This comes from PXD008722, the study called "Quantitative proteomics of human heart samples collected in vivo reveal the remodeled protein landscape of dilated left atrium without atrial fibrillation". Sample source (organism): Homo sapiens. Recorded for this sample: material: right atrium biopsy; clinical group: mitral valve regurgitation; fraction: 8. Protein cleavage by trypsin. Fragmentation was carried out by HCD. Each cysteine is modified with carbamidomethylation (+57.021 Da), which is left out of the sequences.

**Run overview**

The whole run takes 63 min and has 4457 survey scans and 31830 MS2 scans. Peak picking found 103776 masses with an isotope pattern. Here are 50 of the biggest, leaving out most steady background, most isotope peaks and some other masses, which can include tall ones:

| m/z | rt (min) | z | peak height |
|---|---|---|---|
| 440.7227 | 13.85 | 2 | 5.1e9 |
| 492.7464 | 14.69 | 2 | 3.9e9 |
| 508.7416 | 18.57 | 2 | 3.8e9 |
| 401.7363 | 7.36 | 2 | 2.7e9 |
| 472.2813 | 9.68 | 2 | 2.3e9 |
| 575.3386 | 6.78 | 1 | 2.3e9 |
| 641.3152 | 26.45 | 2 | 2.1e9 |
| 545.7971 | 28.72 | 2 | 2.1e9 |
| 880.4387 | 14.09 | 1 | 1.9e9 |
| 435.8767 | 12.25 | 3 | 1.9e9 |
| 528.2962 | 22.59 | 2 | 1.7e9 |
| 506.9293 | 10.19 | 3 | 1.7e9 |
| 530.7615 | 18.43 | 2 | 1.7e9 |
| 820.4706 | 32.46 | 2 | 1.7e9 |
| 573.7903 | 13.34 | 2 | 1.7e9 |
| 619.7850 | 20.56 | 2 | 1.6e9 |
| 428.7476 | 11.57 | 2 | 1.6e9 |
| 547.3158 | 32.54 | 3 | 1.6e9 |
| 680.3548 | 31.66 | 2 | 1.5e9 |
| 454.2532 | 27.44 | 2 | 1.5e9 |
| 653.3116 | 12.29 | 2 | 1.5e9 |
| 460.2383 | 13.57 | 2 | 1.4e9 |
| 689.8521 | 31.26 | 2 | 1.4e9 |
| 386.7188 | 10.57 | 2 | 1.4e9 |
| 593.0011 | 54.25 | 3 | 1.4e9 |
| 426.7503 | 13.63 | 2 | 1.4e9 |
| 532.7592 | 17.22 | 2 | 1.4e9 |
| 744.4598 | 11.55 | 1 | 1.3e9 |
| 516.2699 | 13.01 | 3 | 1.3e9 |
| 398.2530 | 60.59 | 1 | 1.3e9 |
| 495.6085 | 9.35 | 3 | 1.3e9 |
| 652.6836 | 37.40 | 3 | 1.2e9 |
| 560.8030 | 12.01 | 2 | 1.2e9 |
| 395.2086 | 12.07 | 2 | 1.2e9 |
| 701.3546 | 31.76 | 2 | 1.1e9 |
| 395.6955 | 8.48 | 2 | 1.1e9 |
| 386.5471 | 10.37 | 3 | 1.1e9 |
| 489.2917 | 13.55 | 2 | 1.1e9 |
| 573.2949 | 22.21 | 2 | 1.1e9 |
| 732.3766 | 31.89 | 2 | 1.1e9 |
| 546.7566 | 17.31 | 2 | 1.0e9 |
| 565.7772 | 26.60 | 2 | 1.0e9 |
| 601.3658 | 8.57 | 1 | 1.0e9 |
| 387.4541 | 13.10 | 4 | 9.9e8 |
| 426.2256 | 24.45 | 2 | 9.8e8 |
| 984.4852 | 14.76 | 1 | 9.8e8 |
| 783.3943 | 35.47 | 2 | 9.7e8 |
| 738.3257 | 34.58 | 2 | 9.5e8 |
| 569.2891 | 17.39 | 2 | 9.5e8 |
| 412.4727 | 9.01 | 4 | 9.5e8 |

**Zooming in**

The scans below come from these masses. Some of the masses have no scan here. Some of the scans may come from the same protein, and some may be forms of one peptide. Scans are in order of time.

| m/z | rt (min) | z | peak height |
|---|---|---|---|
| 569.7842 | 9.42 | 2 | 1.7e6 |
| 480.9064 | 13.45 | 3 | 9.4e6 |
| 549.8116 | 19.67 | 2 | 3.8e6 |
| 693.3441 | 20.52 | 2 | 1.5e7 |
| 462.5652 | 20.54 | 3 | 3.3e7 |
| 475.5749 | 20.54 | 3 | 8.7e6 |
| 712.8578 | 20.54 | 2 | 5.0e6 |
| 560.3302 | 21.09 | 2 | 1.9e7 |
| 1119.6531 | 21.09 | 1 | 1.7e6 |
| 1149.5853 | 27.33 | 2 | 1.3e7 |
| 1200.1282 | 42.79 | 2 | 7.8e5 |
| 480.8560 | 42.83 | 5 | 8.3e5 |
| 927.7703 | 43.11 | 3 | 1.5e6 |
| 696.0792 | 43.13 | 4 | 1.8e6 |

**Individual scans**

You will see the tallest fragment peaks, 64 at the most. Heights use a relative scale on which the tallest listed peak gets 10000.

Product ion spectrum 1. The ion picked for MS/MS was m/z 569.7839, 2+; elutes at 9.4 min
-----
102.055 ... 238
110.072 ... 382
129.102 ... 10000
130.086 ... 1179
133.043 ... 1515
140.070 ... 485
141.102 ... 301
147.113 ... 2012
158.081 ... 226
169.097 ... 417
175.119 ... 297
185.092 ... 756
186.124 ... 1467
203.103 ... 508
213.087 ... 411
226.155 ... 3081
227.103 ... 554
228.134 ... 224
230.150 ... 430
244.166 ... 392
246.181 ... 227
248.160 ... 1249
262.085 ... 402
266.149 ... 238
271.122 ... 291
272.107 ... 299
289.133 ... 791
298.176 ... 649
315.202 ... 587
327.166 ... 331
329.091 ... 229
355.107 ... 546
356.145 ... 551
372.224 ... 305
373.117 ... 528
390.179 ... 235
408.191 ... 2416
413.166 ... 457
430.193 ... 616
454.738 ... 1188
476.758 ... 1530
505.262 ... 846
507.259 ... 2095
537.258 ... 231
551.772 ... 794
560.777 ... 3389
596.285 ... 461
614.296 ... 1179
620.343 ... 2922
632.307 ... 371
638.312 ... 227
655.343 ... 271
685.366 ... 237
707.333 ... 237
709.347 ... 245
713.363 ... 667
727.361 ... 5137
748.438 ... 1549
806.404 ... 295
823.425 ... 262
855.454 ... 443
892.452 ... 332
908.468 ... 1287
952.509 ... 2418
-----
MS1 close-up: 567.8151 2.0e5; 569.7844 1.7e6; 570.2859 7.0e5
Match: ETCKLVCTK
ID confidence: high, 99%
Lower-ranked matches: none
From: Transmembrane 9 superfamily member 2 (TM9SF2, Q99805)
Labelled peaks:
m/z 102.055: a1
m/z 129.102: y1-H2O
m/z 130.086: y1-NH3
m/z 133.043: imm C(cam)
m/z 147.113: y1
m/z 203.103: a2
m/z 213.087: b2-H2O
m/z 230.150: y2-H2O
m/z 248.160: y2
m/z 373.117: b3-H2O
m/z 390.179: y3-H2O
m/z 408.191: y3
m/z 454.738: y7 2+
m/z 505.262: y8 2+
m/z 507.259: y4
m/z 560.777: parent-H2O 2+
m/z 614.296: b5-H2O
m/z 620.343: y5
m/z 632.307: b5
m/z 713.363: b6-H2O
m/z 748.438: y6
m/z 908.468: y7

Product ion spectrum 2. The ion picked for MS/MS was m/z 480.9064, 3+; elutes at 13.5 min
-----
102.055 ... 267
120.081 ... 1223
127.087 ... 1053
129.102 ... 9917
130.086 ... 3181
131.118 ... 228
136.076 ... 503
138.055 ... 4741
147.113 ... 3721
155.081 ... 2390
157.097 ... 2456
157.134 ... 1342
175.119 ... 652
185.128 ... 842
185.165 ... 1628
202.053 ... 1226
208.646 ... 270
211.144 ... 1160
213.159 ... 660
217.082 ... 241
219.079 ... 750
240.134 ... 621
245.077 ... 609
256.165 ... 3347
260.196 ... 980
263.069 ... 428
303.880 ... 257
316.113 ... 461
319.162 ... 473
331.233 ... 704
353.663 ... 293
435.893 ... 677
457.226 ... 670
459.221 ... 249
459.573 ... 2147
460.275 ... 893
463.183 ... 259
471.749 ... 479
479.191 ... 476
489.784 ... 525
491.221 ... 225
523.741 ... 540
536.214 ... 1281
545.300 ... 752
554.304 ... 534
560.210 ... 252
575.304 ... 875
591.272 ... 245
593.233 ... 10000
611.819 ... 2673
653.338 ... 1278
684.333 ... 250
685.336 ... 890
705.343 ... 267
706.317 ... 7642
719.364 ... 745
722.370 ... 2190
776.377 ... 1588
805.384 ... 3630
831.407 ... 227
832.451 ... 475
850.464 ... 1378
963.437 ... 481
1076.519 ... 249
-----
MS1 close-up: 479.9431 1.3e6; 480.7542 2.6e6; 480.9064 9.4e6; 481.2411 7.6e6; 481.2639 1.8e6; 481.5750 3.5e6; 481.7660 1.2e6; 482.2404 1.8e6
Match: AM[Oxidation]DEKKFDEALK
ID confidence: high, 99%
Lower-ranked matches: none
From: ATP-dependent 6-phosphofructokinase, muscle type (PFKM, P08237)
Labelled peaks:
m/z 102.055: imm E
m/z 120.081: imm F
m/z 129.102: y1-H2O
m/z 130.086: y1-NH3
m/z 147.113: y1
m/z 155.081: b2-CH4SO
m/z 219.079: b2
m/z 260.196: y2
m/z 316.113: internal DEA
m/z 331.233: y3
m/z 457.226: y11 3+
m/z 459.573: parent-CH4SO 3+
m/z 460.275: y4
m/z 463.183: internal FDEA
m/z 489.784: y8 2+
m/z 491.221: b8 2+
m/z 545.300: y9-H2O 2+
m/z 554.304: y9 2+
m/z 575.304: y5
m/z 611.819: y10 2+
m/z 653.338: y11-CH4SO 2+
m/z 685.336: y11 2+
m/z 705.343: y6-NH3
m/z 722.370: y6
m/z 832.451: y7-H2O
m/z 850.464: y7

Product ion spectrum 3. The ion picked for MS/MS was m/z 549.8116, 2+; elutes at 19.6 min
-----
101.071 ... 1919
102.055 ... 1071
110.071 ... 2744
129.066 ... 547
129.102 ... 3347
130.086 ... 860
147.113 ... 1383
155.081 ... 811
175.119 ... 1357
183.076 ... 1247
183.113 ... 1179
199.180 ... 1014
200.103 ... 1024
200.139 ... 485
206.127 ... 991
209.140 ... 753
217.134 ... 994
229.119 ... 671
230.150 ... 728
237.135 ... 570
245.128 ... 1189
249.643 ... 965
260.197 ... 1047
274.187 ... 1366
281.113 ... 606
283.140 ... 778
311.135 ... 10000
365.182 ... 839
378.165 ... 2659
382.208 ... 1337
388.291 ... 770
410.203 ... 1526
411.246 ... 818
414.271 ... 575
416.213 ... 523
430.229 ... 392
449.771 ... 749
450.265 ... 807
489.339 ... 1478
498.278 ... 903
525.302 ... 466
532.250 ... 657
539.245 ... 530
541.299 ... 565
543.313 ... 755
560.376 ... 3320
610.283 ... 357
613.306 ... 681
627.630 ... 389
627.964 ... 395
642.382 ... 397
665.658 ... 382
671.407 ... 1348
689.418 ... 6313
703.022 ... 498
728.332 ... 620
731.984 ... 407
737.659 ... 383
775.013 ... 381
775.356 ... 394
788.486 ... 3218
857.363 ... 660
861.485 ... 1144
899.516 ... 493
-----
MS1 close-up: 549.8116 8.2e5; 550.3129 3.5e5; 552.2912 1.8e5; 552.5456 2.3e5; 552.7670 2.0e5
Match: [Gln->pyro-Glu]-QAQVEATKLK
ID confidence: high, 99%
Lower-ranked matches: none
From: Presequence protease, mitochondrial (PITRM1, Q5JRX3)
Labelled peaks:
m/z 101.071: imm Q
m/z 102.055: imm E
m/z 129.102: y1-H2O
m/z 130.086: y1-NH3
m/z 147.113: y1
m/z 155.081: a2
m/z 183.076: b2
m/z 200.103: internal AQ
m/z 229.119: internal VE
m/z 230.150: internal TK
m/z 260.197: y2
m/z 283.140: a3
m/z 311.135: b3
m/z 382.208: a4
m/z 388.291: y3
m/z 410.203: b4
m/z 414.271: internal ATKL
m/z 430.229: internal EATK
m/z 449.771: y8-H2O 2+
m/z 450.265: y8-NH3 2+
m/z 489.339: y4
m/z 539.245: b5
m/z 541.299: parent-NH3 2+
m/z 560.376: y5
m/z 610.283: b6
m/z 671.407: y6-H2O
m/z 689.418: y6
m/z 788.486: y7
m/z 899.516: y8-NH3

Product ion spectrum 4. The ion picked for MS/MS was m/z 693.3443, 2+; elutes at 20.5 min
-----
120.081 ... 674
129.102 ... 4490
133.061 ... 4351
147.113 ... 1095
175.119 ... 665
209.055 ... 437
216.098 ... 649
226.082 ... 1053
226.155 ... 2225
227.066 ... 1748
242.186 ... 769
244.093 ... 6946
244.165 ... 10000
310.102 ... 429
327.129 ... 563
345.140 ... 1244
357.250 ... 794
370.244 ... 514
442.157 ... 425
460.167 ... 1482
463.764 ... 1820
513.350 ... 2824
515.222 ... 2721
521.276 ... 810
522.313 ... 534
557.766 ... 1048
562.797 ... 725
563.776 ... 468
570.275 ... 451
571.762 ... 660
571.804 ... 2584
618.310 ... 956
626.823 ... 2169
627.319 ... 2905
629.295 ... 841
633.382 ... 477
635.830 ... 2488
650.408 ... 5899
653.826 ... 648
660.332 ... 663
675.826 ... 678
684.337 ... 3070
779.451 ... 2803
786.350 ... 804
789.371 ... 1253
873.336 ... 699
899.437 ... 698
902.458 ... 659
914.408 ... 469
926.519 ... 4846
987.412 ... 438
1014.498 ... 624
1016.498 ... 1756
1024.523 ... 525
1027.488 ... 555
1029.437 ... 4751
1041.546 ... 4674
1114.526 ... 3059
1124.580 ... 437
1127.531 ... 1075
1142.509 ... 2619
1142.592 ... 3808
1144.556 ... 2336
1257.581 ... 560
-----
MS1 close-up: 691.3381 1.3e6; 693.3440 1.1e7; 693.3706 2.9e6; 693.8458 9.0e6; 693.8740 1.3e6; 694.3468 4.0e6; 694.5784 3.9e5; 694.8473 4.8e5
Match: DQTDFEHRIPK
ID confidence: high, 99%
Lower-ranked matches: none
From: ATP-dependent 6-phosphofructokinase, muscle type (PFKM, P08237)
Labelled peaks:
m/z 120.081: imm F
m/z 129.102: y1-H2O
m/z 147.113: y1
m/z 216.098: a2
m/z 226.082: b2-H2O
m/z 226.155: y2-H2O
m/z 227.066: b2-NH3
m/z 244.093: b2
m/z 244.165: y2
m/z 327.129: b3-H2O
m/z 345.140: b3
m/z 357.250: y3
m/z 442.157: b4-H2O
m/z 460.167: b4
m/z 463.764: y7 2+
m/z 513.350: y4
m/z 515.222: b8 2+
m/z 521.276: y8 2+
m/z 562.797: y9-H2O 2+
m/z 570.275: internal FEHR
m/z 571.762: b9 2+
m/z 571.804: y9 2+
m/z 626.823: y10-H2O 2+
m/z 627.319: y10-NH3 2+
m/z 633.382: y5-NH3
m/z 635.830: y10 2+
m/z 650.408: y5
m/z 684.337: parent-H2O 2+
m/z 779.451: y6
m/z 873.336: b7
m/z 926.519: y7
m/z 1024.523: y8-NH3
m/z 1029.437: b8
m/z 1041.546: y8
m/z 1124.580: y9-H2O
m/z 1142.592: y9
Probably co-isolated: LKQNLEEQLDR [z=2] - y1 175.119, b2 242.186, b3 370.244, y5 660.332, y6 789.371, y7 902.458, y8 1016.498, y9 1144.556

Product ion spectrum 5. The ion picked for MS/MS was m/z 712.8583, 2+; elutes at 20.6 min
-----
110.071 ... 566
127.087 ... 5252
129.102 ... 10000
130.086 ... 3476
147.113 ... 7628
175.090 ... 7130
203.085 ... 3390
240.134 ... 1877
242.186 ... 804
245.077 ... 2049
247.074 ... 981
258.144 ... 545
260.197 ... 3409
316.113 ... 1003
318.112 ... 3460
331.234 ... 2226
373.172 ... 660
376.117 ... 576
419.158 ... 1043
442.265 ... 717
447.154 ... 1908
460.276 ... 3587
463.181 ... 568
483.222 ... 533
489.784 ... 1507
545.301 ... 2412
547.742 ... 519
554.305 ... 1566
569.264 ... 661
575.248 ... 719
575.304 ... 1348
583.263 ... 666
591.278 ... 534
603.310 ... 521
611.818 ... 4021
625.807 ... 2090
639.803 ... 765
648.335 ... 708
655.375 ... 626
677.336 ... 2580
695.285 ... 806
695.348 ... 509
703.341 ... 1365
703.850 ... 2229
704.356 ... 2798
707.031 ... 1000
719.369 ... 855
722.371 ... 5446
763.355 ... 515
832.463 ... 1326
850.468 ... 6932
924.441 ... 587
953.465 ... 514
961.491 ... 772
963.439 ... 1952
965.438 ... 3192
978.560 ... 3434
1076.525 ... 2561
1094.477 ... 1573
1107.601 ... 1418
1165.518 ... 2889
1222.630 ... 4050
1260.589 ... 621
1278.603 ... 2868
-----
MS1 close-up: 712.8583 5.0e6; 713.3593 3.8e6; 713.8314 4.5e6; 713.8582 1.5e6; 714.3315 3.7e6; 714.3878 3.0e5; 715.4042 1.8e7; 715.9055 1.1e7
Against scan 2, the neutral mass is about 16.00 Da lighter. Shared peaks include scan 2's y3, y4, y5, y6, y7, y8 2+, y9 2+ and y10 2+. Moved by the same mass, divided by the ion's charge: scan 2's b2 to 203.085, b8 2+ to 483.222, y11 2+ to 677.336.
Match: AMDEKKFDEALK
ID confidence: high, 99%
Lower-ranked matches: none
From: ATP-dependent 6-phosphofructokinase, muscle type (PFKM, P08237)
Labelled peaks:
m/z 129.102: y1-H2O
m/z 130.086: y1-NH3
m/z 147.113: y1
m/z 175.090: a2
m/z 203.085: b2
m/z 240.134: internal EK-H2O
m/z 242.186: y2-H2O
m/z 245.077: internal DE
m/z 247.074: internal MD
m/z 258.144: internal EK
m/z 260.197: y2
m/z 316.113: internal DEA
m/z 318.112: b3
m/z 331.234: y3
m/z 373.172: internal DEK
m/z 376.117: internal MDE
m/z 419.158: a4
m/z 442.265: y4-H2O
m/z 447.154: b4
m/z 460.276: y4
m/z 463.181: internal FDEA
m/z 483.222: b8 2+
m/z 489.784: y8 2+
m/z 545.301: y9-H2O 2+
m/z 547.742: b9 2+
m/z 554.305: y9 2+
m/z 575.248: b5
m/z 575.304: y5
m/z 583.263: b10 2+
m/z 603.310: y10-NH3 2+
m/z 611.818: y10 2+
m/z 639.803: b11 2+
m/z 677.336: y11 2+
m/z 703.341: b6
m/z 703.850: parent-H2O 2+
m/z 704.356: parent-H2O 2+ isotope
m/z 722.371: y6
m/z 832.463: y7-H2O
m/z 850.468: y7
m/z 965.438: b8
m/z 978.560: y8
m/z 1094.477: b9
m/z 1107.601: y9
m/z 1165.518: b10
m/z 1222.630: y10
m/z 1260.589: b11-H2O
m/z 1278.603: b11

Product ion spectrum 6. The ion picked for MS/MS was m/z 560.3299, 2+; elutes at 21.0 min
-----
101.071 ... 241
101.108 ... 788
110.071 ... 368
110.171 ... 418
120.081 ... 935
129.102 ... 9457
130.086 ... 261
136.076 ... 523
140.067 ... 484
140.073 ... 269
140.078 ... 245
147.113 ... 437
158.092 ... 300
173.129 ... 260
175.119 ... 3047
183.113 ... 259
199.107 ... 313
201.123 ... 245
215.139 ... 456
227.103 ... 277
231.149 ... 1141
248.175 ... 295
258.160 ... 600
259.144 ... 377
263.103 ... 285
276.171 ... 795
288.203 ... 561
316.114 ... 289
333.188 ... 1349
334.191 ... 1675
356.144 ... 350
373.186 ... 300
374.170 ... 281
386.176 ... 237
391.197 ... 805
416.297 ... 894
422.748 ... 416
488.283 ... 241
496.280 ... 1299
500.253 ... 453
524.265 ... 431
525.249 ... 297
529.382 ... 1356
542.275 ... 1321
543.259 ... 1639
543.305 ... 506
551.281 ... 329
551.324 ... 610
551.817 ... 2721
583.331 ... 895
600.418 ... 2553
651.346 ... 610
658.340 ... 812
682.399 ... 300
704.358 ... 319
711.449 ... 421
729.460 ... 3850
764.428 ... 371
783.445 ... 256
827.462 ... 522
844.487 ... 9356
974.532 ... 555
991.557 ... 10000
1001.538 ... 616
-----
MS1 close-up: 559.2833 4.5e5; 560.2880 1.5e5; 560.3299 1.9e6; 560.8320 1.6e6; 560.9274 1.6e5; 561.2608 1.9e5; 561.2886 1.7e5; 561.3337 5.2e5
Match: KFDEALKLR
ID confidence: high, 99%
Lower-ranked matches: none
From: ATP-dependent 6-phosphofructokinase, muscle type (PFKM, P08237)
Labelled peaks:
m/z 101.108: a1
m/z 120.081: imm F
m/z 158.092: y1-NH3
m/z 175.119: y1
m/z 248.175: a2
m/z 258.160: b2-H2O
m/z 259.144: b2-NH3
m/z 263.103: internal FD
m/z 276.171: b2
m/z 288.203: y2
m/z 316.114: internal DEA
m/z 373.186: b3-H2O
m/z 374.170: b3-NH3
m/z 391.197: b3
m/z 416.297: y3
m/z 422.748: y7 2+
m/z 496.280: y8 2+
m/z 529.382: y4
m/z 551.324: parent-H2O 2+
m/z 551.817: parent-NH3 2+
m/z 600.418: y5
m/z 704.358: b6
m/z 711.449: y6-H2O
m/z 729.460: y6
m/z 827.462: y7-NH3
m/z 844.487: y7
m/z 974.532: y8-NH3
m/z 991.557: y8

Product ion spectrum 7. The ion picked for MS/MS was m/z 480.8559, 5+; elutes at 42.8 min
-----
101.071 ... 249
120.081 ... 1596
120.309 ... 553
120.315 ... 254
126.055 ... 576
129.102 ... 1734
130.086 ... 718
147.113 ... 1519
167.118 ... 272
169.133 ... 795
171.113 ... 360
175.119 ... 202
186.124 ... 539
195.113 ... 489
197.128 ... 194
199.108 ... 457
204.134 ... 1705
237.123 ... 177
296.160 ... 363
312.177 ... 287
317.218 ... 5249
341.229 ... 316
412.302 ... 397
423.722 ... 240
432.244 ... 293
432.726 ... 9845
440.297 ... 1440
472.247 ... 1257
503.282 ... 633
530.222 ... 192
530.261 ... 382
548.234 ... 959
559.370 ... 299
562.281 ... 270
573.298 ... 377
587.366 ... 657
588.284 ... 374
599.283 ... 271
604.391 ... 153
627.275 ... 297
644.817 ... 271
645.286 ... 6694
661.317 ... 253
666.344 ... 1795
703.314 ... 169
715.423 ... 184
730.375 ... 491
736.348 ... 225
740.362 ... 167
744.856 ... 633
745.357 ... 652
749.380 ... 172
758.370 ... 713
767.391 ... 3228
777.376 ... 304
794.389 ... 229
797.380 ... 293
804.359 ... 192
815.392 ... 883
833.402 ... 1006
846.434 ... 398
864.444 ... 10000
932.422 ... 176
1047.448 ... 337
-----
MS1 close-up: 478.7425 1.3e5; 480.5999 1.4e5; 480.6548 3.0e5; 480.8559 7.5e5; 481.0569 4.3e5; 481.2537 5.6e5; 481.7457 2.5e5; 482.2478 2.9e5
Match: RALVFQPVAELKDQTDFEHR picked at isotope +1
ID confidence: fairly high, 90%
Lower-ranked matches: none
From: ATP-dependent 6-phosphofructokinase, muscle type (PFKM, P08237)
Labelled peaks:
m/z 101.071: imm Q
m/z 120.081: imm F
m/z 175.119: y1
m/z 312.177: y2
m/z 341.229: b3
m/z 412.302: a4
m/z 440.297: b4
m/z 559.370: a5
m/z 562.281: y14 3+
m/z 587.366: b5
m/z 588.284: y4
m/z 644.817: y10 2+
m/z 703.314: y5
m/z 715.423: b6
m/z 736.348: y12-NH3 2+
m/z 744.856: y12 2+
m/z 745.357: y12 2+ isotope
m/z 794.389: y13 2+
m/z 804.359: y6
m/z 932.422: y7
m/z 1047.448: y8

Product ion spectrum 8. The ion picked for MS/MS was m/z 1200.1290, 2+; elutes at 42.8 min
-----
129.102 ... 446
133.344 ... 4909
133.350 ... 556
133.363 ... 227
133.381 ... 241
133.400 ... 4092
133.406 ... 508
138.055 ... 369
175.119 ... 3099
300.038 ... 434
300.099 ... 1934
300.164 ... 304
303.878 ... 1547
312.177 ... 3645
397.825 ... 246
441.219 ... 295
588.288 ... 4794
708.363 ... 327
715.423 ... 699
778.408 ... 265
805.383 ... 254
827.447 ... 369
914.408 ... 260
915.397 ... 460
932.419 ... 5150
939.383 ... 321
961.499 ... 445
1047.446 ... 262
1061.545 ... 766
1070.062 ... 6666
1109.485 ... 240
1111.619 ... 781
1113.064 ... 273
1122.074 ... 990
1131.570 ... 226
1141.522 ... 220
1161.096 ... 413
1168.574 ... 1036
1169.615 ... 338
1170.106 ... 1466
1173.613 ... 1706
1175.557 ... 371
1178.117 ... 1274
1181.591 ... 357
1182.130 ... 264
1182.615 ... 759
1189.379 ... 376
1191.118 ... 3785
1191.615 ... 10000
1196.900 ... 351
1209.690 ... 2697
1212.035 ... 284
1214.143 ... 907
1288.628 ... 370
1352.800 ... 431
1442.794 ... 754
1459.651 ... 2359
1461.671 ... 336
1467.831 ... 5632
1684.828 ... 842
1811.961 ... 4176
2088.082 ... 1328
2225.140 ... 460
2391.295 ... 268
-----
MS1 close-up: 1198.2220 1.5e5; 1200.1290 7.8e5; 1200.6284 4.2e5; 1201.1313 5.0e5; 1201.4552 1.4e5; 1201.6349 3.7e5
Match: RALVFQPVAELKDQTDFEHR
ID confidence: high, 99%
Lower-ranked matches: none
From: ATP-dependent 6-phosphofructokinase, muscle type (PFKM, P08237)
Labelled peaks:
m/z 175.119: y1
m/z 312.177: y2
m/z 441.219: y3
m/z 588.288: y4
m/z 715.423: b6
m/z 914.408: y7-H2O
m/z 915.397: y7-NH3
m/z 932.419: y7
m/z 1047.446: y8
m/z 1111.619: b10
m/z 1113.064: b19 2+
m/z 1122.074: y19 2+
m/z 1191.118: parent-H2O 2+
m/z 1191.615: parent-NH3 2+
m/z 1288.628: y10
m/z 1352.800: b12
m/z 1467.831: b13
m/z 1684.828: y14
m/z 1811.961: b16
m/z 2088.082: b18
m/z 2225.140: b19

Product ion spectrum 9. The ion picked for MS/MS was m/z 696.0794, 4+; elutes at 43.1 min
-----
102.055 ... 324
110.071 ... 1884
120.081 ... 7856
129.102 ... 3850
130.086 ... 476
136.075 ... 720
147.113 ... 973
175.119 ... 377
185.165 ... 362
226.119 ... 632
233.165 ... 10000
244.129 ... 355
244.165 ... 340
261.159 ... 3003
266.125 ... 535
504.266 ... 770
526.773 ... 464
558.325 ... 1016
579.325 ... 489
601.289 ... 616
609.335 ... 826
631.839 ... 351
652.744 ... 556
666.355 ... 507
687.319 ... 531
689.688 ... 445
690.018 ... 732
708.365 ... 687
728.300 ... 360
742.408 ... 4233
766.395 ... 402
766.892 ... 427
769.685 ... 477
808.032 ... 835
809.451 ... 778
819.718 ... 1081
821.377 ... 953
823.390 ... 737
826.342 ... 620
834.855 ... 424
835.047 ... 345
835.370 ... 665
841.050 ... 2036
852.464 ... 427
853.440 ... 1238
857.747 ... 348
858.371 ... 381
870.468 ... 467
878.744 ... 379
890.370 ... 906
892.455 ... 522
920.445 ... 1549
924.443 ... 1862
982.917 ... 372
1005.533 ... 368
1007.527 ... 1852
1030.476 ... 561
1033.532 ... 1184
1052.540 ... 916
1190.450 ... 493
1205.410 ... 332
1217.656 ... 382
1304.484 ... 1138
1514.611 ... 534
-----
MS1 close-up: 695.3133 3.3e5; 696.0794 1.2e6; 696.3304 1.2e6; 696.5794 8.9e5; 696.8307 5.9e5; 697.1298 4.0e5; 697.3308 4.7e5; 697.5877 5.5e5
Match: FIVDGW[Trp->Kynurenin]HEM[Oxidation]DAENPLHQPSPSLNK
ID confidence: medium, 80%
Lower-ranked matches: none
From: Hydroxyacyl-coenzyme A dehydrogenase, mitochondrial (HADH, Q16836), if the peptide is right
Labelled peaks:
m/z 102.055: imm E
m/z 110.071: imm H
m/z 120.081: imm F
m/z 129.102: y1-H2O
m/z 130.086: y1-NH3
m/z 147.113: y1
m/z 226.119: internal QP
m/z 233.165: a2
m/z 244.129: y2-NH3
m/z 261.159: b2
m/z 266.125: internal HQ
m/z 504.266: y9 2+
m/z 558.325: y5
m/z 609.335: y11 2+
m/z 666.355: y12 2+
m/z 687.319: y18 3+
m/z 742.408: y7
m/z 766.395: y14 2+
m/z 766.892: y14 2+ isotope
m/z 769.685: y20 3+
m/z 808.032: y21 3+
m/z 841.050: b22 3+
m/z 853.440: y8-NH3
m/z 870.468: y8
m/z 878.744: y23 3+
m/z 1007.527: y9
m/z 1030.476: y18 2+
m/z 1217.656: y11

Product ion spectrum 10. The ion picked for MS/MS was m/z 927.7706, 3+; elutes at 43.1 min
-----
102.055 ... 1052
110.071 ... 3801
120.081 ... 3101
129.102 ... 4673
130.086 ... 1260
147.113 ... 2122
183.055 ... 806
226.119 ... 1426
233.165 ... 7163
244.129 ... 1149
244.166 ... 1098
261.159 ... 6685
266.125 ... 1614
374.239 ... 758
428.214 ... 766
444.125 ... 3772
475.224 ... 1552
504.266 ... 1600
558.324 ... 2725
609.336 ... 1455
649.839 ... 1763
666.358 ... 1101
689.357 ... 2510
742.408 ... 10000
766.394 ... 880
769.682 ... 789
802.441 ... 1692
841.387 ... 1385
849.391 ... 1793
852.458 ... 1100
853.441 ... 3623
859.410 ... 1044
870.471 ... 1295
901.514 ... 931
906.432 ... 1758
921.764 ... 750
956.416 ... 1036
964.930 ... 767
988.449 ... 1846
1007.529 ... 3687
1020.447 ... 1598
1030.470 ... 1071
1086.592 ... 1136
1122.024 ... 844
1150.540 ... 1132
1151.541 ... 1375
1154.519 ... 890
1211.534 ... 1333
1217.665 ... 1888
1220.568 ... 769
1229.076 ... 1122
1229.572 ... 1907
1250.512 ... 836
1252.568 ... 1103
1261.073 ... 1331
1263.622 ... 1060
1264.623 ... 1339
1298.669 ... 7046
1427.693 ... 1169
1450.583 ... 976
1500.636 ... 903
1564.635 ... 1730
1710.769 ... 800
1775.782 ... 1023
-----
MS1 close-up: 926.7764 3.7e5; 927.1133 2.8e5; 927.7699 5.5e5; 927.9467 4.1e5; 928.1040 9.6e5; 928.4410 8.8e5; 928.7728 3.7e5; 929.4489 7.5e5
Match: FIVDGW[Trp->Kynurenin]HEM[Oxidation]DAENPLHQPSPSLNK
ID confidence: fairly high, 85%
Lower-ranked matches: none
From: Hydroxyacyl-coenzyme A dehydrogenase, mitochondrial (HADH, Q16836)
Labelled peaks:
m/z 102.055: imm E
m/z 110.071: imm H
m/z 120.081: imm F
m/z 129.102: y1-H2O
m/z 130.086: y1-NH3
m/z 147.113: y1
m/z 226.119: internal QP
m/z 233.165: a2
m/z 244.129: y2-NH3
m/z 261.159: b2
m/z 266.125: internal HQ
m/z 374.239: y3
m/z 504.266: y9 2+
m/z 558.324: y5
m/z 609.336: y11 2+
m/z 666.358: y12 2+
m/z 742.408: y7
m/z 766.394: y14 2+
m/z 841.387: b7-H2O
m/z 852.458: y8-H2O
m/z 853.441: y8-NH3
m/z 859.410: b7
m/z 870.471: y8
m/z 906.432: parent-CH4SO 3+
m/z 921.764: parent-H2O 3+
m/z 956.416: b16 2+
m/z 988.449: b8
m/z 1007.529: y9
m/z 1020.447: b17 2+
m/z 1030.470: y18 2+
m/z 1211.534: y21 2+
m/z 1217.665: y11
m/z 1250.512: b10
m/z 1252.568: b22-NH3 2+
m/z 1261.073: b22 2+
m/z 1450.583: b12
m/z 1500.636: b13-CH4SO
m/z 1564.635: b13
m/z 1710.769: b15-CH4SO

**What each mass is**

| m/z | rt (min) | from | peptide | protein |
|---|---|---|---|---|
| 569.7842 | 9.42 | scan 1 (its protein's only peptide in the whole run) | ETCKLVCTK | TM9SF2 (rests on one peptide) |
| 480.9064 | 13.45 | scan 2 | AM[Oxidation]DEKKFDEALK | PFKM |
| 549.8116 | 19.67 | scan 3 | [Gln->pyro-Glu]-QAQVEATKLK | PITRM1 |
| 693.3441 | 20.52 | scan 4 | DQTDFEHRIPK | PFKM |
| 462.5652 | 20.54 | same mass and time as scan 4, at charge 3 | DQTDFEHRIPK | PFKM |
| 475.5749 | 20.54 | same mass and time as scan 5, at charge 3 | AMDEKKFDEALK | PFKM |
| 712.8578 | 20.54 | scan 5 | AMDEKKFDEALK | PFKM |
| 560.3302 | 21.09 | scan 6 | KFDEALKLR | PFKM |
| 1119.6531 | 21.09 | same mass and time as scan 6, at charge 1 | KFDEALKLR | PFKM |
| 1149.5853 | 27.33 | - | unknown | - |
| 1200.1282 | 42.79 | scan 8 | RALVFQPVAELKDQTDFEHR | PFKM |
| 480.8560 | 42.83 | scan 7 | RALVFQPVAELKDQTDFEHR picked at isotope +1 | PFKM |
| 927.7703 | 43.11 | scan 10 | FIVDGW[Trp->Kynurenin]HEM[Oxidation]DAENPLHQPSPSLNK | HADH |
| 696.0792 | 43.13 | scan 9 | FIVDGW[Trp->Kynurenin]HEM[Oxidation]DAENPLHQPSPSLNK (uncertain) | HADH, if the peptide is right |

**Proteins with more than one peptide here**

- Scans 2, 4, 5, 6, 7 and 8: 4 peptides of ATP-dependent 6-phosphofructokinase, muscle type (PFKM, P08237). These scans cover residues 361-374 and 716-738 of its 780 residues.